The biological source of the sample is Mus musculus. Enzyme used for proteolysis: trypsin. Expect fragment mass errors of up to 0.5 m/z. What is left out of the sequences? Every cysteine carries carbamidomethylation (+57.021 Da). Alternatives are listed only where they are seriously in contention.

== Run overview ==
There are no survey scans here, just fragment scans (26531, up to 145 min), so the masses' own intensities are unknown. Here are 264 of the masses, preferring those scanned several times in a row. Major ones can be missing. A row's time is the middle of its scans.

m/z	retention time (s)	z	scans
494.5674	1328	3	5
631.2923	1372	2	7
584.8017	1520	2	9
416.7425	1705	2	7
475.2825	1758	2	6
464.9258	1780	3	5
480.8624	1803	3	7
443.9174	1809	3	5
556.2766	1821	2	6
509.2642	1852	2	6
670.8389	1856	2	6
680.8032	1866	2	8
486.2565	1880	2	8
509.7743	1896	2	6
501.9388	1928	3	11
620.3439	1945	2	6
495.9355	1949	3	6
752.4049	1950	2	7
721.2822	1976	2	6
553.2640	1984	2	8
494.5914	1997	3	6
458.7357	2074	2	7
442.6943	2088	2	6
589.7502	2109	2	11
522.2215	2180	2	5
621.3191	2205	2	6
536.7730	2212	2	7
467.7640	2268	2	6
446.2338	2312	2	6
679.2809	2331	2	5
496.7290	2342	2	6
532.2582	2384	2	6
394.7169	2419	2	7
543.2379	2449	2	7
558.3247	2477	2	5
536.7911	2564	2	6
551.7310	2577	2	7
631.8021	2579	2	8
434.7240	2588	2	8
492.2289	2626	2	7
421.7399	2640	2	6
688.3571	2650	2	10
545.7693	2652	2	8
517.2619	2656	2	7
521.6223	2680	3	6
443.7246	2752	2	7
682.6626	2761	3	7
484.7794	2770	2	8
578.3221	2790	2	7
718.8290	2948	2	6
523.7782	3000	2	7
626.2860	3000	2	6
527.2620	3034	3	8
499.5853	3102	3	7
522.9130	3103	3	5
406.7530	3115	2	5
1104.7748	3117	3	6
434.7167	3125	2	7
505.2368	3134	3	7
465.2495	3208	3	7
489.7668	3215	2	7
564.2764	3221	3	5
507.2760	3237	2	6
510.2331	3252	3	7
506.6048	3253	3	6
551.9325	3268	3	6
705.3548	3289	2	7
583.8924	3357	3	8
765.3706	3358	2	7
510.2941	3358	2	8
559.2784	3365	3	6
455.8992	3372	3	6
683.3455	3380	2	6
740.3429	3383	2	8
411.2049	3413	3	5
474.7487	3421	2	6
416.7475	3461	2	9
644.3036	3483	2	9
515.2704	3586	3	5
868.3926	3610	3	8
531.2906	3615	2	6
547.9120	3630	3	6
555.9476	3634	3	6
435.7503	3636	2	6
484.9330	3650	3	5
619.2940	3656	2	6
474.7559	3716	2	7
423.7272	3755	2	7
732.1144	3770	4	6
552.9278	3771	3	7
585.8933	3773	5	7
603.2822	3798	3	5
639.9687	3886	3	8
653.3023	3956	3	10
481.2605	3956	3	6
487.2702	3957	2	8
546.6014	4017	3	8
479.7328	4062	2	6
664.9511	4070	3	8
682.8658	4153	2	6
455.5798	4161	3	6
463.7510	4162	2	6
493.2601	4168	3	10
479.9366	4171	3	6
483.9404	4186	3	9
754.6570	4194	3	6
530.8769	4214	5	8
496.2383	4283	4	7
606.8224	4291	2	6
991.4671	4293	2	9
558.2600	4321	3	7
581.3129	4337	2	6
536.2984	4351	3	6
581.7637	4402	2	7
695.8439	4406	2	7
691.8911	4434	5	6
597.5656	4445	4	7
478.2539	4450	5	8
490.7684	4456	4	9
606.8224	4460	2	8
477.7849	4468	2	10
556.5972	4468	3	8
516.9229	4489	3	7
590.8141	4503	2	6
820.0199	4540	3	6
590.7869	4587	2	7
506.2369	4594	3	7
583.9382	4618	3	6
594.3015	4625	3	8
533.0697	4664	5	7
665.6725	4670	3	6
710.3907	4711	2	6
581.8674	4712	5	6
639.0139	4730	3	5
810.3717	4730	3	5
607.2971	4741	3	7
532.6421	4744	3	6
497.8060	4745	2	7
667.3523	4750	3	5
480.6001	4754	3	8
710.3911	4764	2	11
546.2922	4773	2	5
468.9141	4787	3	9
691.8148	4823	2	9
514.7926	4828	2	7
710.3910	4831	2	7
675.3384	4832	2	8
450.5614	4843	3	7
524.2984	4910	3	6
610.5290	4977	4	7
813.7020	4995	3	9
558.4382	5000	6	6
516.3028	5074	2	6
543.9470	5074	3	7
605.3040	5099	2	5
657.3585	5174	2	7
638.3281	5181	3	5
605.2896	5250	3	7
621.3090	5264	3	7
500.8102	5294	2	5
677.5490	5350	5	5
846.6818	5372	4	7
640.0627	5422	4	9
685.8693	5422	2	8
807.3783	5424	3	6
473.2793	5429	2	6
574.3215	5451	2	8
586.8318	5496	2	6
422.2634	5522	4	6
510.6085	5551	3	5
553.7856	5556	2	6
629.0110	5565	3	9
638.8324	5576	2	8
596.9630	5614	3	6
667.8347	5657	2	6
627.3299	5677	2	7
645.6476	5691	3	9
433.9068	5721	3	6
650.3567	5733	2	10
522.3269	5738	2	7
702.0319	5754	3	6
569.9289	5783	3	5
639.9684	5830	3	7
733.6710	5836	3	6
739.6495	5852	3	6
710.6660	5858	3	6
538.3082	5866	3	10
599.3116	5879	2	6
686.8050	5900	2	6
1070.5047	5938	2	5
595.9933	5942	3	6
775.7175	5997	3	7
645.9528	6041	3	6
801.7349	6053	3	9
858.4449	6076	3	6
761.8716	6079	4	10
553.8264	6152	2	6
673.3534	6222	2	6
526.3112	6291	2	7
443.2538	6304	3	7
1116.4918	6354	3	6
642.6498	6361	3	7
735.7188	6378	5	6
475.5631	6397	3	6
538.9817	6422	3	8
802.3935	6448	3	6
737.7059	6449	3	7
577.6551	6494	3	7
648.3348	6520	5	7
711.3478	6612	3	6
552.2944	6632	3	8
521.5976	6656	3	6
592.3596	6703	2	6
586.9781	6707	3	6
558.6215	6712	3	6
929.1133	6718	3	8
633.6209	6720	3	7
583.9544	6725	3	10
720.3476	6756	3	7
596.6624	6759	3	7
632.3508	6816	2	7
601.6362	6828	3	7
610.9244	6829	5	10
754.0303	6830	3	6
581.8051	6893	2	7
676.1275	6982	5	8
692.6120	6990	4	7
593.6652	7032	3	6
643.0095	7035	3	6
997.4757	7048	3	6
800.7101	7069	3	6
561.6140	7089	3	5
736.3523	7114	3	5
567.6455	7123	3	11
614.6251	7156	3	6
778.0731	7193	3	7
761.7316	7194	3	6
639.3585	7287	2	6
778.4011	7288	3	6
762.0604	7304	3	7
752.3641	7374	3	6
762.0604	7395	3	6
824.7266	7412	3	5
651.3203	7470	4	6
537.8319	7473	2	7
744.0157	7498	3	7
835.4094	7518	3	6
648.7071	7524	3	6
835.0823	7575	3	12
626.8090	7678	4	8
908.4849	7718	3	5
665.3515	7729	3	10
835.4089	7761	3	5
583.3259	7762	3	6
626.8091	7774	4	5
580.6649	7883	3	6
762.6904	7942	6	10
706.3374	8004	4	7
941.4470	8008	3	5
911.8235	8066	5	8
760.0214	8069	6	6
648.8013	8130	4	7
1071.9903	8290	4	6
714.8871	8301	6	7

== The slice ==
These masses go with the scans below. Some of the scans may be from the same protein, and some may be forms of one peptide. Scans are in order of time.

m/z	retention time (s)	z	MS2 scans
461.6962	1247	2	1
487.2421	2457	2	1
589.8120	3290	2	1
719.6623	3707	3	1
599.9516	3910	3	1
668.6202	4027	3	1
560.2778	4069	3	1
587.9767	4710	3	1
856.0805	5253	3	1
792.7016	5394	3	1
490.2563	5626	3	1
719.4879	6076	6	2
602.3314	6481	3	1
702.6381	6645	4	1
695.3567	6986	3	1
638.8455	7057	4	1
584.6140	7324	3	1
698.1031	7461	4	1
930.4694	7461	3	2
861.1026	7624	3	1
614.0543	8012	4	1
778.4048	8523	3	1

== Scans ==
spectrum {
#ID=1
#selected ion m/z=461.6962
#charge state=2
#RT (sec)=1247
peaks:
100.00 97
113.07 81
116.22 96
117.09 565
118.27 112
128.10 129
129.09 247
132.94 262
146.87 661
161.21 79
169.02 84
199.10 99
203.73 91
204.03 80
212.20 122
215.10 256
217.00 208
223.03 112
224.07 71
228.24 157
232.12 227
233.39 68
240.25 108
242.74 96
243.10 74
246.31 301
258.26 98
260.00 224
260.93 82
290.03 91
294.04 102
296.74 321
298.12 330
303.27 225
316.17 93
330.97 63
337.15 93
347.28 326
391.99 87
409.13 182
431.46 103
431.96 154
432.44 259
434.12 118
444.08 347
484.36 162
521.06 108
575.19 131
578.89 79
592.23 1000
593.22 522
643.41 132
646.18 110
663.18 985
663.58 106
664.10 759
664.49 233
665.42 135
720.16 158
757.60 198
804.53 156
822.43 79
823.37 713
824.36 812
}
Candidates, best first:
1. VCACEAGR: 99%
Annotated peaks:
215.10  y2-NH3
232.12  y2 or a2
243.10  b2-NH3
260.00  b2
296.74  y5²⁺
303.27  y3 or a3
330.97  b3
575.19  y5-NH3
592.23  y5
593.22  y5+i
663.18  y6
823.37  y7

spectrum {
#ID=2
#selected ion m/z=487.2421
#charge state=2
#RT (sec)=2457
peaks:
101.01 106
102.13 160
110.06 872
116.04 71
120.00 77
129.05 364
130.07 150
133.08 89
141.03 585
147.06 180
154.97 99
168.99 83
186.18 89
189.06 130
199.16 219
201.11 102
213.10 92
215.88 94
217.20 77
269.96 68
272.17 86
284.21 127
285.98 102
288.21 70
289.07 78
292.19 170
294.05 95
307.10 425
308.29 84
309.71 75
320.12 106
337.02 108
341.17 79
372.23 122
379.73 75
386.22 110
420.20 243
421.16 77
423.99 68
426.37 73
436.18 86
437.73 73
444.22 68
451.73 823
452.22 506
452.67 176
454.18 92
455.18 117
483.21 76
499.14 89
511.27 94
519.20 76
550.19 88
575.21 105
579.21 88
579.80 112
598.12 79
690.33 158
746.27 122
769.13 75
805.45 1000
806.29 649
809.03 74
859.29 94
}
Candidates, best first:
1. APN[Deamidated]GNVLCK: 99%
Annotated peaks:
129.05  y1-H2O
141.03  a2
147.06  y1
168.99  b2
284.21  b3
289.07  y2-H2O
307.10  y2
341.17  b4
420.20  y3
421.16  y3+i
451.73  y8²⁺
455.18  b5
519.20  y4
690.33  y6
805.45  y7
806.29  y7+i

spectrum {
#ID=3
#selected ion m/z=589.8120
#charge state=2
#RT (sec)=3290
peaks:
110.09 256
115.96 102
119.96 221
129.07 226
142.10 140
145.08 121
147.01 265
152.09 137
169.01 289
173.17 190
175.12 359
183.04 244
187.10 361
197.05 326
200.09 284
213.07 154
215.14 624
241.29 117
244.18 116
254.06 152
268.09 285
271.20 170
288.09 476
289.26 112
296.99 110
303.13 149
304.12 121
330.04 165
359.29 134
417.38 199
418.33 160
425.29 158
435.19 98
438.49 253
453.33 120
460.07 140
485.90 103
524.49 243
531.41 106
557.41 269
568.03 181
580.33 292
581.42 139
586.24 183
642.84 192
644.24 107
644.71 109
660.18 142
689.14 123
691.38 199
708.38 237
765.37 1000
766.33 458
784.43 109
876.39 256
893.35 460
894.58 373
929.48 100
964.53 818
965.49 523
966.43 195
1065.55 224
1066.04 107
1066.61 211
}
Candidates, best first:
1. ITAQGQYELR: 99%
Annotated peaks:
175.12  y1
187.10  a2
197.05  b2-H2O
215.14  b2
268.09  b3-H2O
271.20  y2-NH3
288.09  y2
417.38  y3
453.33  b5-H2O
580.33  y4
581.42  y4+i
691.38  y5-NH3
708.38  y5
765.37  y6
766.33  y6+i
876.39  y7-NH3
893.35  y7
964.53  y8
965.49  y8+i
1065.55  y9

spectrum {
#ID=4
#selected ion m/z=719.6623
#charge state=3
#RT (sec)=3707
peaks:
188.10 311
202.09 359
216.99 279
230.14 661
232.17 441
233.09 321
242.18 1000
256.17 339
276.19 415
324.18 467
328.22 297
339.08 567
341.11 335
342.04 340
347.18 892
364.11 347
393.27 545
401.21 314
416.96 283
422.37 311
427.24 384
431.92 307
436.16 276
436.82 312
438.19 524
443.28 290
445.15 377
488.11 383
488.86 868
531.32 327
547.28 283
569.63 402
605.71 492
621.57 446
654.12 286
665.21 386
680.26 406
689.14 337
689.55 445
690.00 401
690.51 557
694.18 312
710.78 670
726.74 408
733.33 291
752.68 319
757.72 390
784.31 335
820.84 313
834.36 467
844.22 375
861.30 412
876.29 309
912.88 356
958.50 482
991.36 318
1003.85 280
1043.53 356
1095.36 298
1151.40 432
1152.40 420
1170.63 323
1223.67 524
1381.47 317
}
Candidates, best first:
1. LKVEGYSGTAGDSMNYHN[Deamidated]GR: 90%
Annotated peaks:
232.17  y2
242.18  b2
341.11  b3
347.18  y3
654.12  y12-NH3²⁺
834.36  b8
844.22  y16²⁺
958.50  y18²⁺
1151.40  y10

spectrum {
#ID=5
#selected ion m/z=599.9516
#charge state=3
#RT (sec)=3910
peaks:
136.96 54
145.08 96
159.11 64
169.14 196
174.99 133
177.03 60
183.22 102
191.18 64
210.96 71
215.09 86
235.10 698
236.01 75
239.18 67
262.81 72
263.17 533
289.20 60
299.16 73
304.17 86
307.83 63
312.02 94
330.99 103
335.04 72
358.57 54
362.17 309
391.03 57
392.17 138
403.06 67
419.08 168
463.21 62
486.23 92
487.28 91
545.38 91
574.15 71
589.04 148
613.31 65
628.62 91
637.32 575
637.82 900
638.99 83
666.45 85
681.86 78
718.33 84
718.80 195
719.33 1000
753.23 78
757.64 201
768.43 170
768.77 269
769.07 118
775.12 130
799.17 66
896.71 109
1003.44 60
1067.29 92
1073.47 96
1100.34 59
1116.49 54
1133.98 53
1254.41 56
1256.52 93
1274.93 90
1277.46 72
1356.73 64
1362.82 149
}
Candidates, best first:
1. DFVYPSSAREPSASER: 99%
Annotated peaks:
174.99  y1
235.10  a2
263.17  b2
304.17  y2
335.04  y9³⁺
362.17  b3
391.03  y3
545.38  y10²⁺
589.04  y11²⁺
637.32  y12²⁺
719.33  y13²⁺
768.77  y14²⁺
775.12  y7
1256.52  y12-NH3

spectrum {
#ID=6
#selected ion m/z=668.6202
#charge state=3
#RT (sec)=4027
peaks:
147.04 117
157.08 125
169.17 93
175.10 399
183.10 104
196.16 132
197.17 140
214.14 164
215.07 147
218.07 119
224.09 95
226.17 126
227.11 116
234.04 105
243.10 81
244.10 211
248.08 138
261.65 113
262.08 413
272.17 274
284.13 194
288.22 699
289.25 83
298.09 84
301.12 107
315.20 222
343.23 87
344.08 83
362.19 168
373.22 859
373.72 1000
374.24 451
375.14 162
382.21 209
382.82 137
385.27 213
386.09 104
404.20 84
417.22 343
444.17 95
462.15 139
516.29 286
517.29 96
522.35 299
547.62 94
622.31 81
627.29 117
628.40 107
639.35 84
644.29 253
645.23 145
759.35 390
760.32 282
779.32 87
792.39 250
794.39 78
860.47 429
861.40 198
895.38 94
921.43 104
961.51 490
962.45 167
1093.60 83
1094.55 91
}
Candidates, best first:
1. TCLSCSSSCTTDQVEIR: 99%
Annotated peaks:
157.08  y1-H2O
175.10  y1
234.04  a2
244.10  b2-H2O
262.08  b2
288.22  y2
417.22  y3
444.17  b4-H2O
462.15  b4
516.29  y4
517.29  y4+i
522.35  b9²⁺
622.31  b5
627.29  y5-NH3
644.29  y5
759.35  y6
794.39  b14²⁺
860.47  y7
861.40  y7+i
961.51  y8
962.45  y8+i

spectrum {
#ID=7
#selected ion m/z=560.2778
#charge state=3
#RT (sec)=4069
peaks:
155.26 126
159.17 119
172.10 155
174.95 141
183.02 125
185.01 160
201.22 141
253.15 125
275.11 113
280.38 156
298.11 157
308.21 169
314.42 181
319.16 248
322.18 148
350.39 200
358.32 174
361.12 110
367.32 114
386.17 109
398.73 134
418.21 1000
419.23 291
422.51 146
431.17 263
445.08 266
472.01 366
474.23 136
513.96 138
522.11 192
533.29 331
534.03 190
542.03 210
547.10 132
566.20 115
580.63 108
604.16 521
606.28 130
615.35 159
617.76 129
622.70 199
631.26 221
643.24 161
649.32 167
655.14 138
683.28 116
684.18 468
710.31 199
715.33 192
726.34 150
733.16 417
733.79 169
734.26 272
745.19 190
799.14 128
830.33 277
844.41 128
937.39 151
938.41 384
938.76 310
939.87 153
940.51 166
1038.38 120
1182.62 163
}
Candidates, best first:
1. MNKAPTVGFEADVGSR: 99%
Annotated peaks:
174.95  y1
319.16  y3
322.18  b6²⁺
367.32  y7²⁺
418.21  y4
419.23  y4+i
445.08  b4
533.29  y5
542.03  b5
604.16  y6
617.76  y12²⁺
631.26  b12²⁺
643.24  b6
733.16  y7
799.14  b8
937.39  y9

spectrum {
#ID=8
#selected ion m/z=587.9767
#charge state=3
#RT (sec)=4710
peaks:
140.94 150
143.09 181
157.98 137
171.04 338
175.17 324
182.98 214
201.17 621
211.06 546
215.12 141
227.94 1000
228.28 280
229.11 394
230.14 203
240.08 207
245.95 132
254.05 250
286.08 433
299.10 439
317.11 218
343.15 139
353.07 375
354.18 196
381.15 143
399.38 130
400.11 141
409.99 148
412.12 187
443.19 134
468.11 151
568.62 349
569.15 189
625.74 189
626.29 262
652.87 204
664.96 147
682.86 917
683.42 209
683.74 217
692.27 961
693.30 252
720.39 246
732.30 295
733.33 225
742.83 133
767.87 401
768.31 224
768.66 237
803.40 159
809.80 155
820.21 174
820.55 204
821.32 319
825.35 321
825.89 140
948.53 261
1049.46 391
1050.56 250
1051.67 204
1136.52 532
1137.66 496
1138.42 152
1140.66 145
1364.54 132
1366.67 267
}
Candidates, best first:
1. LNAVDLSTQKETTWR: 99%
Annotated peaks:
175.17  y1
211.06  b2-NH3
227.94  b2
299.10  b3
317.11  y7³⁺
343.15  y2-H2O
381.15  b4-NH3
568.62  y9²⁺
625.74  y10²⁺
626.29  b6
682.86  y11²⁺
692.27  y5
693.30  y5+i
732.30  y12²⁺
767.87  y13²⁺
803.40  y6-NH3
825.35  y14²⁺
948.53  y7
1049.46  y8
1050.56  y8+i
1136.52  y9
1364.54  y11

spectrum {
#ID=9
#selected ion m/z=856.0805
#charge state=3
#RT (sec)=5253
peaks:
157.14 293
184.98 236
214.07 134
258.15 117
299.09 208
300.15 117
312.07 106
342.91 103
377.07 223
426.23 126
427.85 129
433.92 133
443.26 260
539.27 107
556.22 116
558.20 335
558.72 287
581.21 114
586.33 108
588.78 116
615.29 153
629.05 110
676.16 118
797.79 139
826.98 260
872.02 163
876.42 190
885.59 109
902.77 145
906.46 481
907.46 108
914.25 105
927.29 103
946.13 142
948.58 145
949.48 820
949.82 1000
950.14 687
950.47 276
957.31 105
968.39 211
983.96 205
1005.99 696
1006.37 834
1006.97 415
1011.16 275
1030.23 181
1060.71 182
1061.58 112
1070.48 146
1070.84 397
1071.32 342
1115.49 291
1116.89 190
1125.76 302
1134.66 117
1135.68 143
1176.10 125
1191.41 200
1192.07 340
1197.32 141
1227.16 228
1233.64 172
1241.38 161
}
Candidates, best first:
1. IANEQISASSTFSDGRWTPQQSR: 99%
Annotated peaks:
157.14  a2 or y1-H2O
184.98  b2
299.09  b3
556.22  b5
558.20  y9²⁺
615.29  y5
826.98  y14²⁺
914.25  b9
949.82  y17²⁺
1006.37  y18²⁺
1115.49  y9
1134.66  y20²⁺
1191.41  y21²⁺
1227.16  y22²⁺

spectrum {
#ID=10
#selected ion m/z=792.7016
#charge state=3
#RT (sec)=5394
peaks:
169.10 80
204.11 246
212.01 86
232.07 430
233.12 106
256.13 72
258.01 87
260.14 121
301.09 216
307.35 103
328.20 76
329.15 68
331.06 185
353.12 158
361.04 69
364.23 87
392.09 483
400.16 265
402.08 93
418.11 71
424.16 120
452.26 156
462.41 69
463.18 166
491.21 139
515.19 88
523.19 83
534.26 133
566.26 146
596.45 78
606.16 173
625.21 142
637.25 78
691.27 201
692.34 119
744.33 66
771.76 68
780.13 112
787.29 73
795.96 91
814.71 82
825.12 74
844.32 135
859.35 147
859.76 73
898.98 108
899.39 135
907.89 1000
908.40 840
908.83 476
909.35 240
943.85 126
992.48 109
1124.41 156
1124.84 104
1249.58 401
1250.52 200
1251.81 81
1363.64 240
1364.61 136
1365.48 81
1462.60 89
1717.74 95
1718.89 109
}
Candidates, best first:
1. CACVAPPSAVNPCEGDFRLQK: 99%
Annotated peaks:
204.11  a2
232.07  b2
392.09  b3
463.18  a4
491.21  b4
534.26  a5
625.21  y10²⁺
691.27  y5
692.34  y5+i
859.35  y15²⁺
898.98  y16-H2O²⁺
907.89  y16²⁺
943.85  y17²⁺
992.48  y8
1249.58  y10
1250.52  y10+i
1363.64  y11
1364.61  y11+i
1462.60  y12
1717.74  y15
1718.89  y15+i

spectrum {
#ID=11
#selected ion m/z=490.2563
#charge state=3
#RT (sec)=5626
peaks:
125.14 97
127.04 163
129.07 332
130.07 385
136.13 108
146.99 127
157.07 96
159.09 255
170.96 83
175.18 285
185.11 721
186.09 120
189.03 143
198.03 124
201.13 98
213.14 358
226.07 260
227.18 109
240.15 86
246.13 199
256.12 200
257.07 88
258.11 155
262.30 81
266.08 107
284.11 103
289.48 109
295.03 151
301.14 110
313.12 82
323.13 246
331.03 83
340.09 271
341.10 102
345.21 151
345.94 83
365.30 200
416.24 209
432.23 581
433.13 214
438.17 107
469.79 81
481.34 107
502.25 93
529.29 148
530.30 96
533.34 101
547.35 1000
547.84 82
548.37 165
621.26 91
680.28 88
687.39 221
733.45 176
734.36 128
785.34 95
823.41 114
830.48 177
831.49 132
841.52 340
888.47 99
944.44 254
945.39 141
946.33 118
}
Candidates, best first:
1. VLSPQGGPWDSVAR: 99%
Annotated peaks:
157.07  y1-H2O
159.09  immonium W
175.18  y1
185.11  a2
213.14  b2
246.13  y2
345.21  y3
432.23  y4
433.13  y4+i
529.29  y5-H2O
547.35  y5
733.45  y6
830.48  y7
944.44  y9
945.39  y9+i

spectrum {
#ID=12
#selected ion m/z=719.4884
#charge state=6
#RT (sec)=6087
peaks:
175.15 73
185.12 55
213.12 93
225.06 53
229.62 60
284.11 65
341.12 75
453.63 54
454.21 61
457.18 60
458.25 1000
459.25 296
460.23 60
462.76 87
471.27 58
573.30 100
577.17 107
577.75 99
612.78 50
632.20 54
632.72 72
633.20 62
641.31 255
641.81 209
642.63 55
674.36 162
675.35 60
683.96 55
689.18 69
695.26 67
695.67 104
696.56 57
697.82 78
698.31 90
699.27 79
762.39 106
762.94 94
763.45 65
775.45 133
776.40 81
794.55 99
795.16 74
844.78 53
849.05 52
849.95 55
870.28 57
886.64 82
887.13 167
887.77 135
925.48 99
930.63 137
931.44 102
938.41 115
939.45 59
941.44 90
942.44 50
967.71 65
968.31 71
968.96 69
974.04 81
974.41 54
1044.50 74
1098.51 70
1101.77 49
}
Candidates, best first: unknown

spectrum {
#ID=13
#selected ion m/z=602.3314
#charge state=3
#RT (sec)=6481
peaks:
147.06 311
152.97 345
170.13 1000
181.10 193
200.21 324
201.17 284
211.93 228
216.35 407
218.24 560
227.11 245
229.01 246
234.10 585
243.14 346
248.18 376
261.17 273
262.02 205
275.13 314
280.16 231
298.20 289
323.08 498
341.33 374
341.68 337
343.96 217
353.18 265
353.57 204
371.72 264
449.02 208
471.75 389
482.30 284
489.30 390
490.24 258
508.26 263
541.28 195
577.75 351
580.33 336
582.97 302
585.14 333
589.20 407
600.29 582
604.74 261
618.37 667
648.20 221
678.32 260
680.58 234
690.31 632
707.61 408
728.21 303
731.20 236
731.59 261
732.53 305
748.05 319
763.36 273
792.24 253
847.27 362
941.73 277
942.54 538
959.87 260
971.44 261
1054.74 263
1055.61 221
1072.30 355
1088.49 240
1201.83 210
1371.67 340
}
Candidates, best first:
1. QKISFLENNLEQLTK: 98%
Annotated peaks:
147.06  y1
181.10  y3²⁺
229.01  b4²⁺ or a2
248.18  y2
353.18  b3-NH3
489.30  y4
618.37  y5
731.59  y6
1088.49  y9
1201.83  y10

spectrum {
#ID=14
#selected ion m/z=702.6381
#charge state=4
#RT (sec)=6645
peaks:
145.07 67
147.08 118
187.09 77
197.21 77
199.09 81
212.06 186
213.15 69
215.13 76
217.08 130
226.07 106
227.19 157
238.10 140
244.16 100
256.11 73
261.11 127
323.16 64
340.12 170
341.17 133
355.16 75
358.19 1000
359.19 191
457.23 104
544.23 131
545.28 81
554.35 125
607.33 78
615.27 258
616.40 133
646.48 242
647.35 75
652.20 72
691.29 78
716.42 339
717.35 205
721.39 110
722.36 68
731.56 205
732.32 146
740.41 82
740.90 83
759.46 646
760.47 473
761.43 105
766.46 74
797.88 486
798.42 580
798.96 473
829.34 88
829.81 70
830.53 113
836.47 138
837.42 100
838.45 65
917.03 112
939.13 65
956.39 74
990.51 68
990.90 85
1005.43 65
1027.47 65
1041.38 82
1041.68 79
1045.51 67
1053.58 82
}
Candidates, best first:
1. VRVYQIPGKPEIVDPASELTASVPNK: 99%
Annotated peaks:
147.08  y1
238.10  b2-H2O
244.16  y2-NH3
256.11  b2
261.11  y2
340.12  y3-H2O
355.16  b3
358.19  y3
359.19  y3+i
457.23  y4
544.23  y5
607.33  y12²⁺
615.27  y6
616.40  y6+i
646.48  b5
647.35  b5+i
716.42  y7
717.35  y7+i
721.39  y21³⁺
740.90  b13²⁺
759.46  b6
798.42  b14²⁺
829.34  y8
939.13  y18-H2O²⁺
990.51  b18²⁺
1027.47  y10-H2O
1041.68  b9
1045.51  y10

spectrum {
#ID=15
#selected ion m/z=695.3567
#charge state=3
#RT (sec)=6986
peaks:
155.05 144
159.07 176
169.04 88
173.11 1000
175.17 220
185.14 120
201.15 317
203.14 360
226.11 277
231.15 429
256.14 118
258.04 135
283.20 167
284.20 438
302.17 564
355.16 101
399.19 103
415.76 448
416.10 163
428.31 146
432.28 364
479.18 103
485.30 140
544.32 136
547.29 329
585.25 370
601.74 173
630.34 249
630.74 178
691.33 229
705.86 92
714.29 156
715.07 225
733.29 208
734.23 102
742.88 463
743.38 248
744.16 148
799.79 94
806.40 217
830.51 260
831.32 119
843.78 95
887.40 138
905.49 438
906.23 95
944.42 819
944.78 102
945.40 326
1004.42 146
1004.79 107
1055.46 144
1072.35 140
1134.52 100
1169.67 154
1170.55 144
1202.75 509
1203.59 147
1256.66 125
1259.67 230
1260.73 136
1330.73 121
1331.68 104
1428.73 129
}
Against scan 11, the neutral mass is about 615.30 Da heavier. The peaks in common include that scan's y1, y4, y5, y6, y7 and y9.
Candidates, best first:
1. TEAWKVLSPQGGPWDSVAR: 99%
Annotated peaks:
159.07  immonium W
173.11  y3²⁺
175.17  y1
203.14  a2
231.15  b2
284.20  b3-H2O
302.17  b3
415.76  y7²⁺
432.28  y4
547.29  y5
585.25  y11²⁺
733.29  y6
734.23  y6+i
830.51  y7
831.32  y7+i
887.40  y8
944.42  y9
1055.46  y10-NH3
1169.67  y11
1256.66  y12

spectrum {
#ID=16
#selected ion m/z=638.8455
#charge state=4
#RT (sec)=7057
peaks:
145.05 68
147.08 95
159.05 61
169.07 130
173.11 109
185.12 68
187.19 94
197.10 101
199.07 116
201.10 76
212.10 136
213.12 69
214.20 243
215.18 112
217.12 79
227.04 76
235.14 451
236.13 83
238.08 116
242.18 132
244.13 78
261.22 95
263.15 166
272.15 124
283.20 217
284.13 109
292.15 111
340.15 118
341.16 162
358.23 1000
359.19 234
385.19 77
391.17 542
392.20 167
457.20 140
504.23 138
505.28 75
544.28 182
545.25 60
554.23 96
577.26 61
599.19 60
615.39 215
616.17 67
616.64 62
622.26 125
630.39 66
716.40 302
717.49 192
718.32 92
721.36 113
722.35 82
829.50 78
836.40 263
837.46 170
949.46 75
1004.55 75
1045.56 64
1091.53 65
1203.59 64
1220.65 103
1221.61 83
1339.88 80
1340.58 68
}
Relative to scan 14, this peptide measures about 255.17 Da lighter. Recurring here: scan 14's y3, y4, y5, y6, y7, y8, y10 and y21³⁺. Shifted by that mass: that scan's b5 to 391.17 (b3 here), b6 to 504.23 (b4 here).
Candidates, best first:
1. VYQIPGKPEIVDPASELTASVPNK: 99%
Annotated peaks:
147.08  y1
235.14  a2
244.13  y2-NH3
261.22  y2
263.15  b2
340.15  y3-H2O
341.16  y3-NH3
358.23  y3
359.19  y3+i
391.17  b3
392.20  b3+i
457.20  y4
504.23  b4
544.28  y5
545.25  y5+i
615.39  y6
630.39  a6
716.40  y7
721.36  y21³⁺
829.50  y8
1045.56  y10
1203.59  b23²⁺

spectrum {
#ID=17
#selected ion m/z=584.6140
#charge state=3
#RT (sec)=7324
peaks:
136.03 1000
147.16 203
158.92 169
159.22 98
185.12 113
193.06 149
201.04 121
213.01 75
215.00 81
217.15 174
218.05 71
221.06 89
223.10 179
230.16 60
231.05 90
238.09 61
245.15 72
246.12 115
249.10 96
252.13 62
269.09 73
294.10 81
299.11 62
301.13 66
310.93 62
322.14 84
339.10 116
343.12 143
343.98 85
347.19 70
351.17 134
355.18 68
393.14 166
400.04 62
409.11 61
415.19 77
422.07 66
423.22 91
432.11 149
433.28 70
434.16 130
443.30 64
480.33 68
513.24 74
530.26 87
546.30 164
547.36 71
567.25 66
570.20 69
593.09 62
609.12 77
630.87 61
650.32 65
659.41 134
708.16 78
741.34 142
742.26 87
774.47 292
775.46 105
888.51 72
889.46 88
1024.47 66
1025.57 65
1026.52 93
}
Candidates, best first:
1. ASGYTFTSYDINWVK: 99%
Annotated peaks:
136.03  immonium Y
147.16  y1
246.12  y2
351.17  a4
415.19  y3-NH3
432.11  y3
480.33  b5
546.30  y4
659.41  y5
774.47  y6
775.46  y6+i
1024.47  y8

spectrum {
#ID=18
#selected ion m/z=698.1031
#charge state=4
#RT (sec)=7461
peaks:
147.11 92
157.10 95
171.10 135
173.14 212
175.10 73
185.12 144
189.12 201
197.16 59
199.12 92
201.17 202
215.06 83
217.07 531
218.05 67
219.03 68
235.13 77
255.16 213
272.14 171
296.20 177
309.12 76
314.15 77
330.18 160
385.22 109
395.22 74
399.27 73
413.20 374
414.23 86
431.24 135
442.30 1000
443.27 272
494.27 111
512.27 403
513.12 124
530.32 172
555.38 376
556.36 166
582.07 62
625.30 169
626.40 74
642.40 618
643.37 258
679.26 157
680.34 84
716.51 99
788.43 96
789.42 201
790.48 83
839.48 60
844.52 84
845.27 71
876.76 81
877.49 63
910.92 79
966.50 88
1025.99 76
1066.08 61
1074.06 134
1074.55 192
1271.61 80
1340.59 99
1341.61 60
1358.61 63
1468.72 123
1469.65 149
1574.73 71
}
Candidates, best first:
1. SELTVIPTQGGTHPTFSCSFSLGLPR: 99%
Annotated peaks:
157.10  y1-H2O
175.10  y1
189.12  a2
199.12  b2-H2O
217.07  b2
255.16  y2-NH3
272.14  y2
330.18  b3
385.22  y3
395.22  y7²⁺
413.20  b4-H2O
414.23  b4-H2O+i
431.24  b4
442.30  y4
443.27  y4+i
512.27  b5-H2O
513.12  b5-H2O+i
530.32  b5
555.38  y5
556.36  y5+i
625.30  b6-H2O or y6-NH3
642.40  y6
716.51  y20³⁺
789.42  y7
790.48  y7+i
877.49  b17²⁺
910.92  y17²⁺
1025.99  y19²⁺
1074.06  y20²⁺
1468.72  y13

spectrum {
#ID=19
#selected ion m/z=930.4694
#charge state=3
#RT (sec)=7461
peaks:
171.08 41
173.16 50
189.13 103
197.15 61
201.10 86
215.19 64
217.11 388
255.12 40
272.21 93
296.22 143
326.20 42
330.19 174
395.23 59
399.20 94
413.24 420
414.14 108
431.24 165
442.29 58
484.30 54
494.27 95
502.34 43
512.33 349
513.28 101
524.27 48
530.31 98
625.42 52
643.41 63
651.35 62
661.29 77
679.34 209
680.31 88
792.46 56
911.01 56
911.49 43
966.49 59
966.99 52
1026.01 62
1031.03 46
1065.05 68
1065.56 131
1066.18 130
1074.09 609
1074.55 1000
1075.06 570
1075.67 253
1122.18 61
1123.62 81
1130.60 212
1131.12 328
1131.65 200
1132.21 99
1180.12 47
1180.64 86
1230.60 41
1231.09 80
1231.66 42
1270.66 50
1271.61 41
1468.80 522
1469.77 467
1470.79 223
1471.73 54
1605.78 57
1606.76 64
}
The same neutral mass as scan 18, in a different charge state and at about the same time. Shared peaks include that scan's b4, b5, y2, y4, y7²⁺, y13, y17²⁺ and y20²⁺.
Candidates, best first:
1. SELTVIPTQGGTHPTFSCSFSLGLPR: 99%
Annotated peaks:
189.13  a2
217.11  b2
255.12  y2-NH3
272.21  y2
330.19  b3
395.23  y7²⁺
413.24  b4-H2O
414.14  b4-H2O+i
431.24  b4
442.29  y4
502.34  a5
512.33  b5-H2O
513.28  b5-H2O+i
530.31  b5
643.41  b6
661.29  b13²⁺
911.01  y17²⁺
1065.05  y20-H2O²⁺
1074.09  y20²⁺
1123.62  y10
1130.60  y21²⁺
1180.12  y22²⁺
1231.09  y23²⁺
1270.66  y11
1271.61  y11+i
1468.80  y13
1469.77  y13+i
1605.78  y14
1606.76  y14+i

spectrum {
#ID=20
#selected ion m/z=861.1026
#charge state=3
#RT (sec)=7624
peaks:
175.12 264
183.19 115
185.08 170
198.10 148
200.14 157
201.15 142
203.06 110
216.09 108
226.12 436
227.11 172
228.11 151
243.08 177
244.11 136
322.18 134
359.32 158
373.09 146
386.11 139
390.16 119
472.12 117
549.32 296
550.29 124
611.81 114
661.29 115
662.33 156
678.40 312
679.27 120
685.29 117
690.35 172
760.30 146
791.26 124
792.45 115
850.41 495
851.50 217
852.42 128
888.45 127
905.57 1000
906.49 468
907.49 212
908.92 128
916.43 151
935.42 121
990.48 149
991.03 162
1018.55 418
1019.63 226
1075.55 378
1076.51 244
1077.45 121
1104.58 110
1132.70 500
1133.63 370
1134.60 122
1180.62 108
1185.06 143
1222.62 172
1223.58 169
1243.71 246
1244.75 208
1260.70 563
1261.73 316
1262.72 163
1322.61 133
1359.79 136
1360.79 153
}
Candidates, best first:
1. KMVTTECPQFVQNINIENLFR: 99%
Annotated peaks:
175.12  y1
322.18  y2
359.32  b3
549.32  y4
550.29  y4+i
611.81  b10²⁺
661.29  b11²⁺ or y5-NH3
678.40  y5
679.27  y5+i
690.35  b6
850.41  b7
851.50  b7+i
888.45  y7-NH3
905.57  y7
906.49  y7+i
1018.55  y8
1019.63  y8+i
1075.55  b9
1076.51  b9+i
1132.70  y9
1133.63  y9+i
1222.62  b10
1243.71  y10-NH3
1244.75  y10-NH3+i
1260.70  y10
1261.73  y10+i
1359.79  y11

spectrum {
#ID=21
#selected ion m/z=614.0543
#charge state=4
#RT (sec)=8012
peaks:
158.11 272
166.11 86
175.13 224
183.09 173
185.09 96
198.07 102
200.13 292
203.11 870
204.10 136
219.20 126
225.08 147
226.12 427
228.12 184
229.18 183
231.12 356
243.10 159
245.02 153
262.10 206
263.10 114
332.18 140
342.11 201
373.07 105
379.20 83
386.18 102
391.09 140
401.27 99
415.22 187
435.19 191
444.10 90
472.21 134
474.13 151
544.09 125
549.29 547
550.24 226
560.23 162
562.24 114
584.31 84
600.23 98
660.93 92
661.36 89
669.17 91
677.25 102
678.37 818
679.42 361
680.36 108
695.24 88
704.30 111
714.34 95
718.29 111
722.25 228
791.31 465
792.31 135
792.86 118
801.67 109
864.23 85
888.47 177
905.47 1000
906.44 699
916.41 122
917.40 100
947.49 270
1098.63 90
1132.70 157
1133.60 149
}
Compared with scan 20, this peptide measures about 128.10 Da lighter. The peaks in common include scan 20's y1, y4, y5, y7 and y9. Shifted by that mass: scan 20's b3 to 231.12 (b2 here), b6 to 562.24 (b5 here), b7 to 722.25 (b6 here), b9 to 947.49 (b8 here).
Candidates, best first:
1. MVTTECPQFVQNINIENLFR: 99%
Annotated peaks:
158.11  y1-NH3
175.13  y1
203.11  a2
231.12  b2
332.18  b3
415.22  b4-H2O
435.19  y3
549.29  y4
550.24  y4+i
562.24  b5
661.36  b11²⁺ or y5-NH3
678.37  y5
679.42  y5+i
704.30  b6-H2O
718.29  b12²⁺
722.25  b6
791.31  y6
792.31  y6+i
888.47  b15²⁺ or y7-NH3
905.47  y7
906.44  y7+i
947.49  b8
1132.70  y9

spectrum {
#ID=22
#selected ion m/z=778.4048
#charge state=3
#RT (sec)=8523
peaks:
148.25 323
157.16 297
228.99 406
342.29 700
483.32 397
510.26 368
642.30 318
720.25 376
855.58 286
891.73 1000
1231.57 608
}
Candidates, best first:
1. FFSLGLPGFSM[Oxidation]LVGDFITAAAR: 60%
Annotated peaks:
148.25  b2²⁺
157.16  y1-H2O
891.73  y17²⁺

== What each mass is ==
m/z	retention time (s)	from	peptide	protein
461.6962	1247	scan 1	VCACEAGR	Tnfrsf1b
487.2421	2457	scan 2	APN[Deamidated]GNVLCK	Tnfrsf1b
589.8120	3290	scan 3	ITAQGQYELR	Tnc
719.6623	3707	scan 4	LKVEGYSGTAGDSMNYHN[Deamidated]GR	Tnc
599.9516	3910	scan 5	DFVYPSSAREPSASER	Sorbs3
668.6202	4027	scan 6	TCLSCSSSCTTDQVEIR	Tnfrsf1b
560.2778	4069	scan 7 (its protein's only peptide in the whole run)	MNKAPTVGFEADVGSR	St3gal1 (rests on one peptide)
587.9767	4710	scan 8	LNAVDLSTQKETTWR	Olfml2b
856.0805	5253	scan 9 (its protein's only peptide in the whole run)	IANEQISASSTFSDGRWTPQQSR	Nrp2 (rests on one peptide)
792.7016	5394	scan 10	CACVAPPSAVNPCEGDFRLQK	Olfml2b
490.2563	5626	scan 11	VLSPQGGPWDSVAR	Ager
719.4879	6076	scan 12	unassigned	-
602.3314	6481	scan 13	QKISFLENNLEQLTK	Kif5b (or a close relative)
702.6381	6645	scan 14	VRVYQIPGKPEIVDPASELTASVPNK	Ager
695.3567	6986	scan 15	TEAWKVLSPQGGPWDSVAR	Ager
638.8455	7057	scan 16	VYQIPGKPEIVDPASELTASVPNK	Ager
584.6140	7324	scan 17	ASGYTFTSYDINWVK	a variant or close relative of Ighg
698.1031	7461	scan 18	SELTVIPTQGGTHPTFSCSFSLGLPR	Ager
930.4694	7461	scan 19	SELTVIPTQGGTHPTFSCSFSLGLPR	Ager
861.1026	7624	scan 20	KMVTTECPQFVQNINIENLFR	S100a8
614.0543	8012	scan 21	MVTTECPQFVQNINIENLFR	S100a8
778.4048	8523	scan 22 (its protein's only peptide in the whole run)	FFSLGLPGFSM[Oxidation]LVGDFITAAAR (uncertain)	Ralgapa2, if the peptide is right (rests on one peptide)

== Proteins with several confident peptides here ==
- Scans 1, 2 and 6: 3 peptides of Tumor necrosis factor receptor superfamily member 1B (Tnfrsf1b, P25119). These scans cover residues 93-109, 118-125 and 156-164 of its 474 residues.
- Scans 3 and 4: 2 peptides of Tenascin (Tnc, Q80YX1). These scans cover residues 1973-1982 and 2010-2029 of its 2110 residues.
- Scans 8 and 10: 2 peptides of Olfactomedin-like protein 2B (Olfml2b, Q3V1G4). These scans cover residues 116-136 and 647-661 of its 746 residues.
- Scans 11, 14, 15, 16, 18 and 19: 5 peptides of Advanced glycosylation end product-specific receptor (Ager, Q62151). These scans cover residues 58-76, 114-139 and 189-214 of its 402 residues.
- Scans 20 and 21: 2 peptides of Protein S100-A8 (S100a8, P27005). These scans cover residues 36-56 of its 89 residues.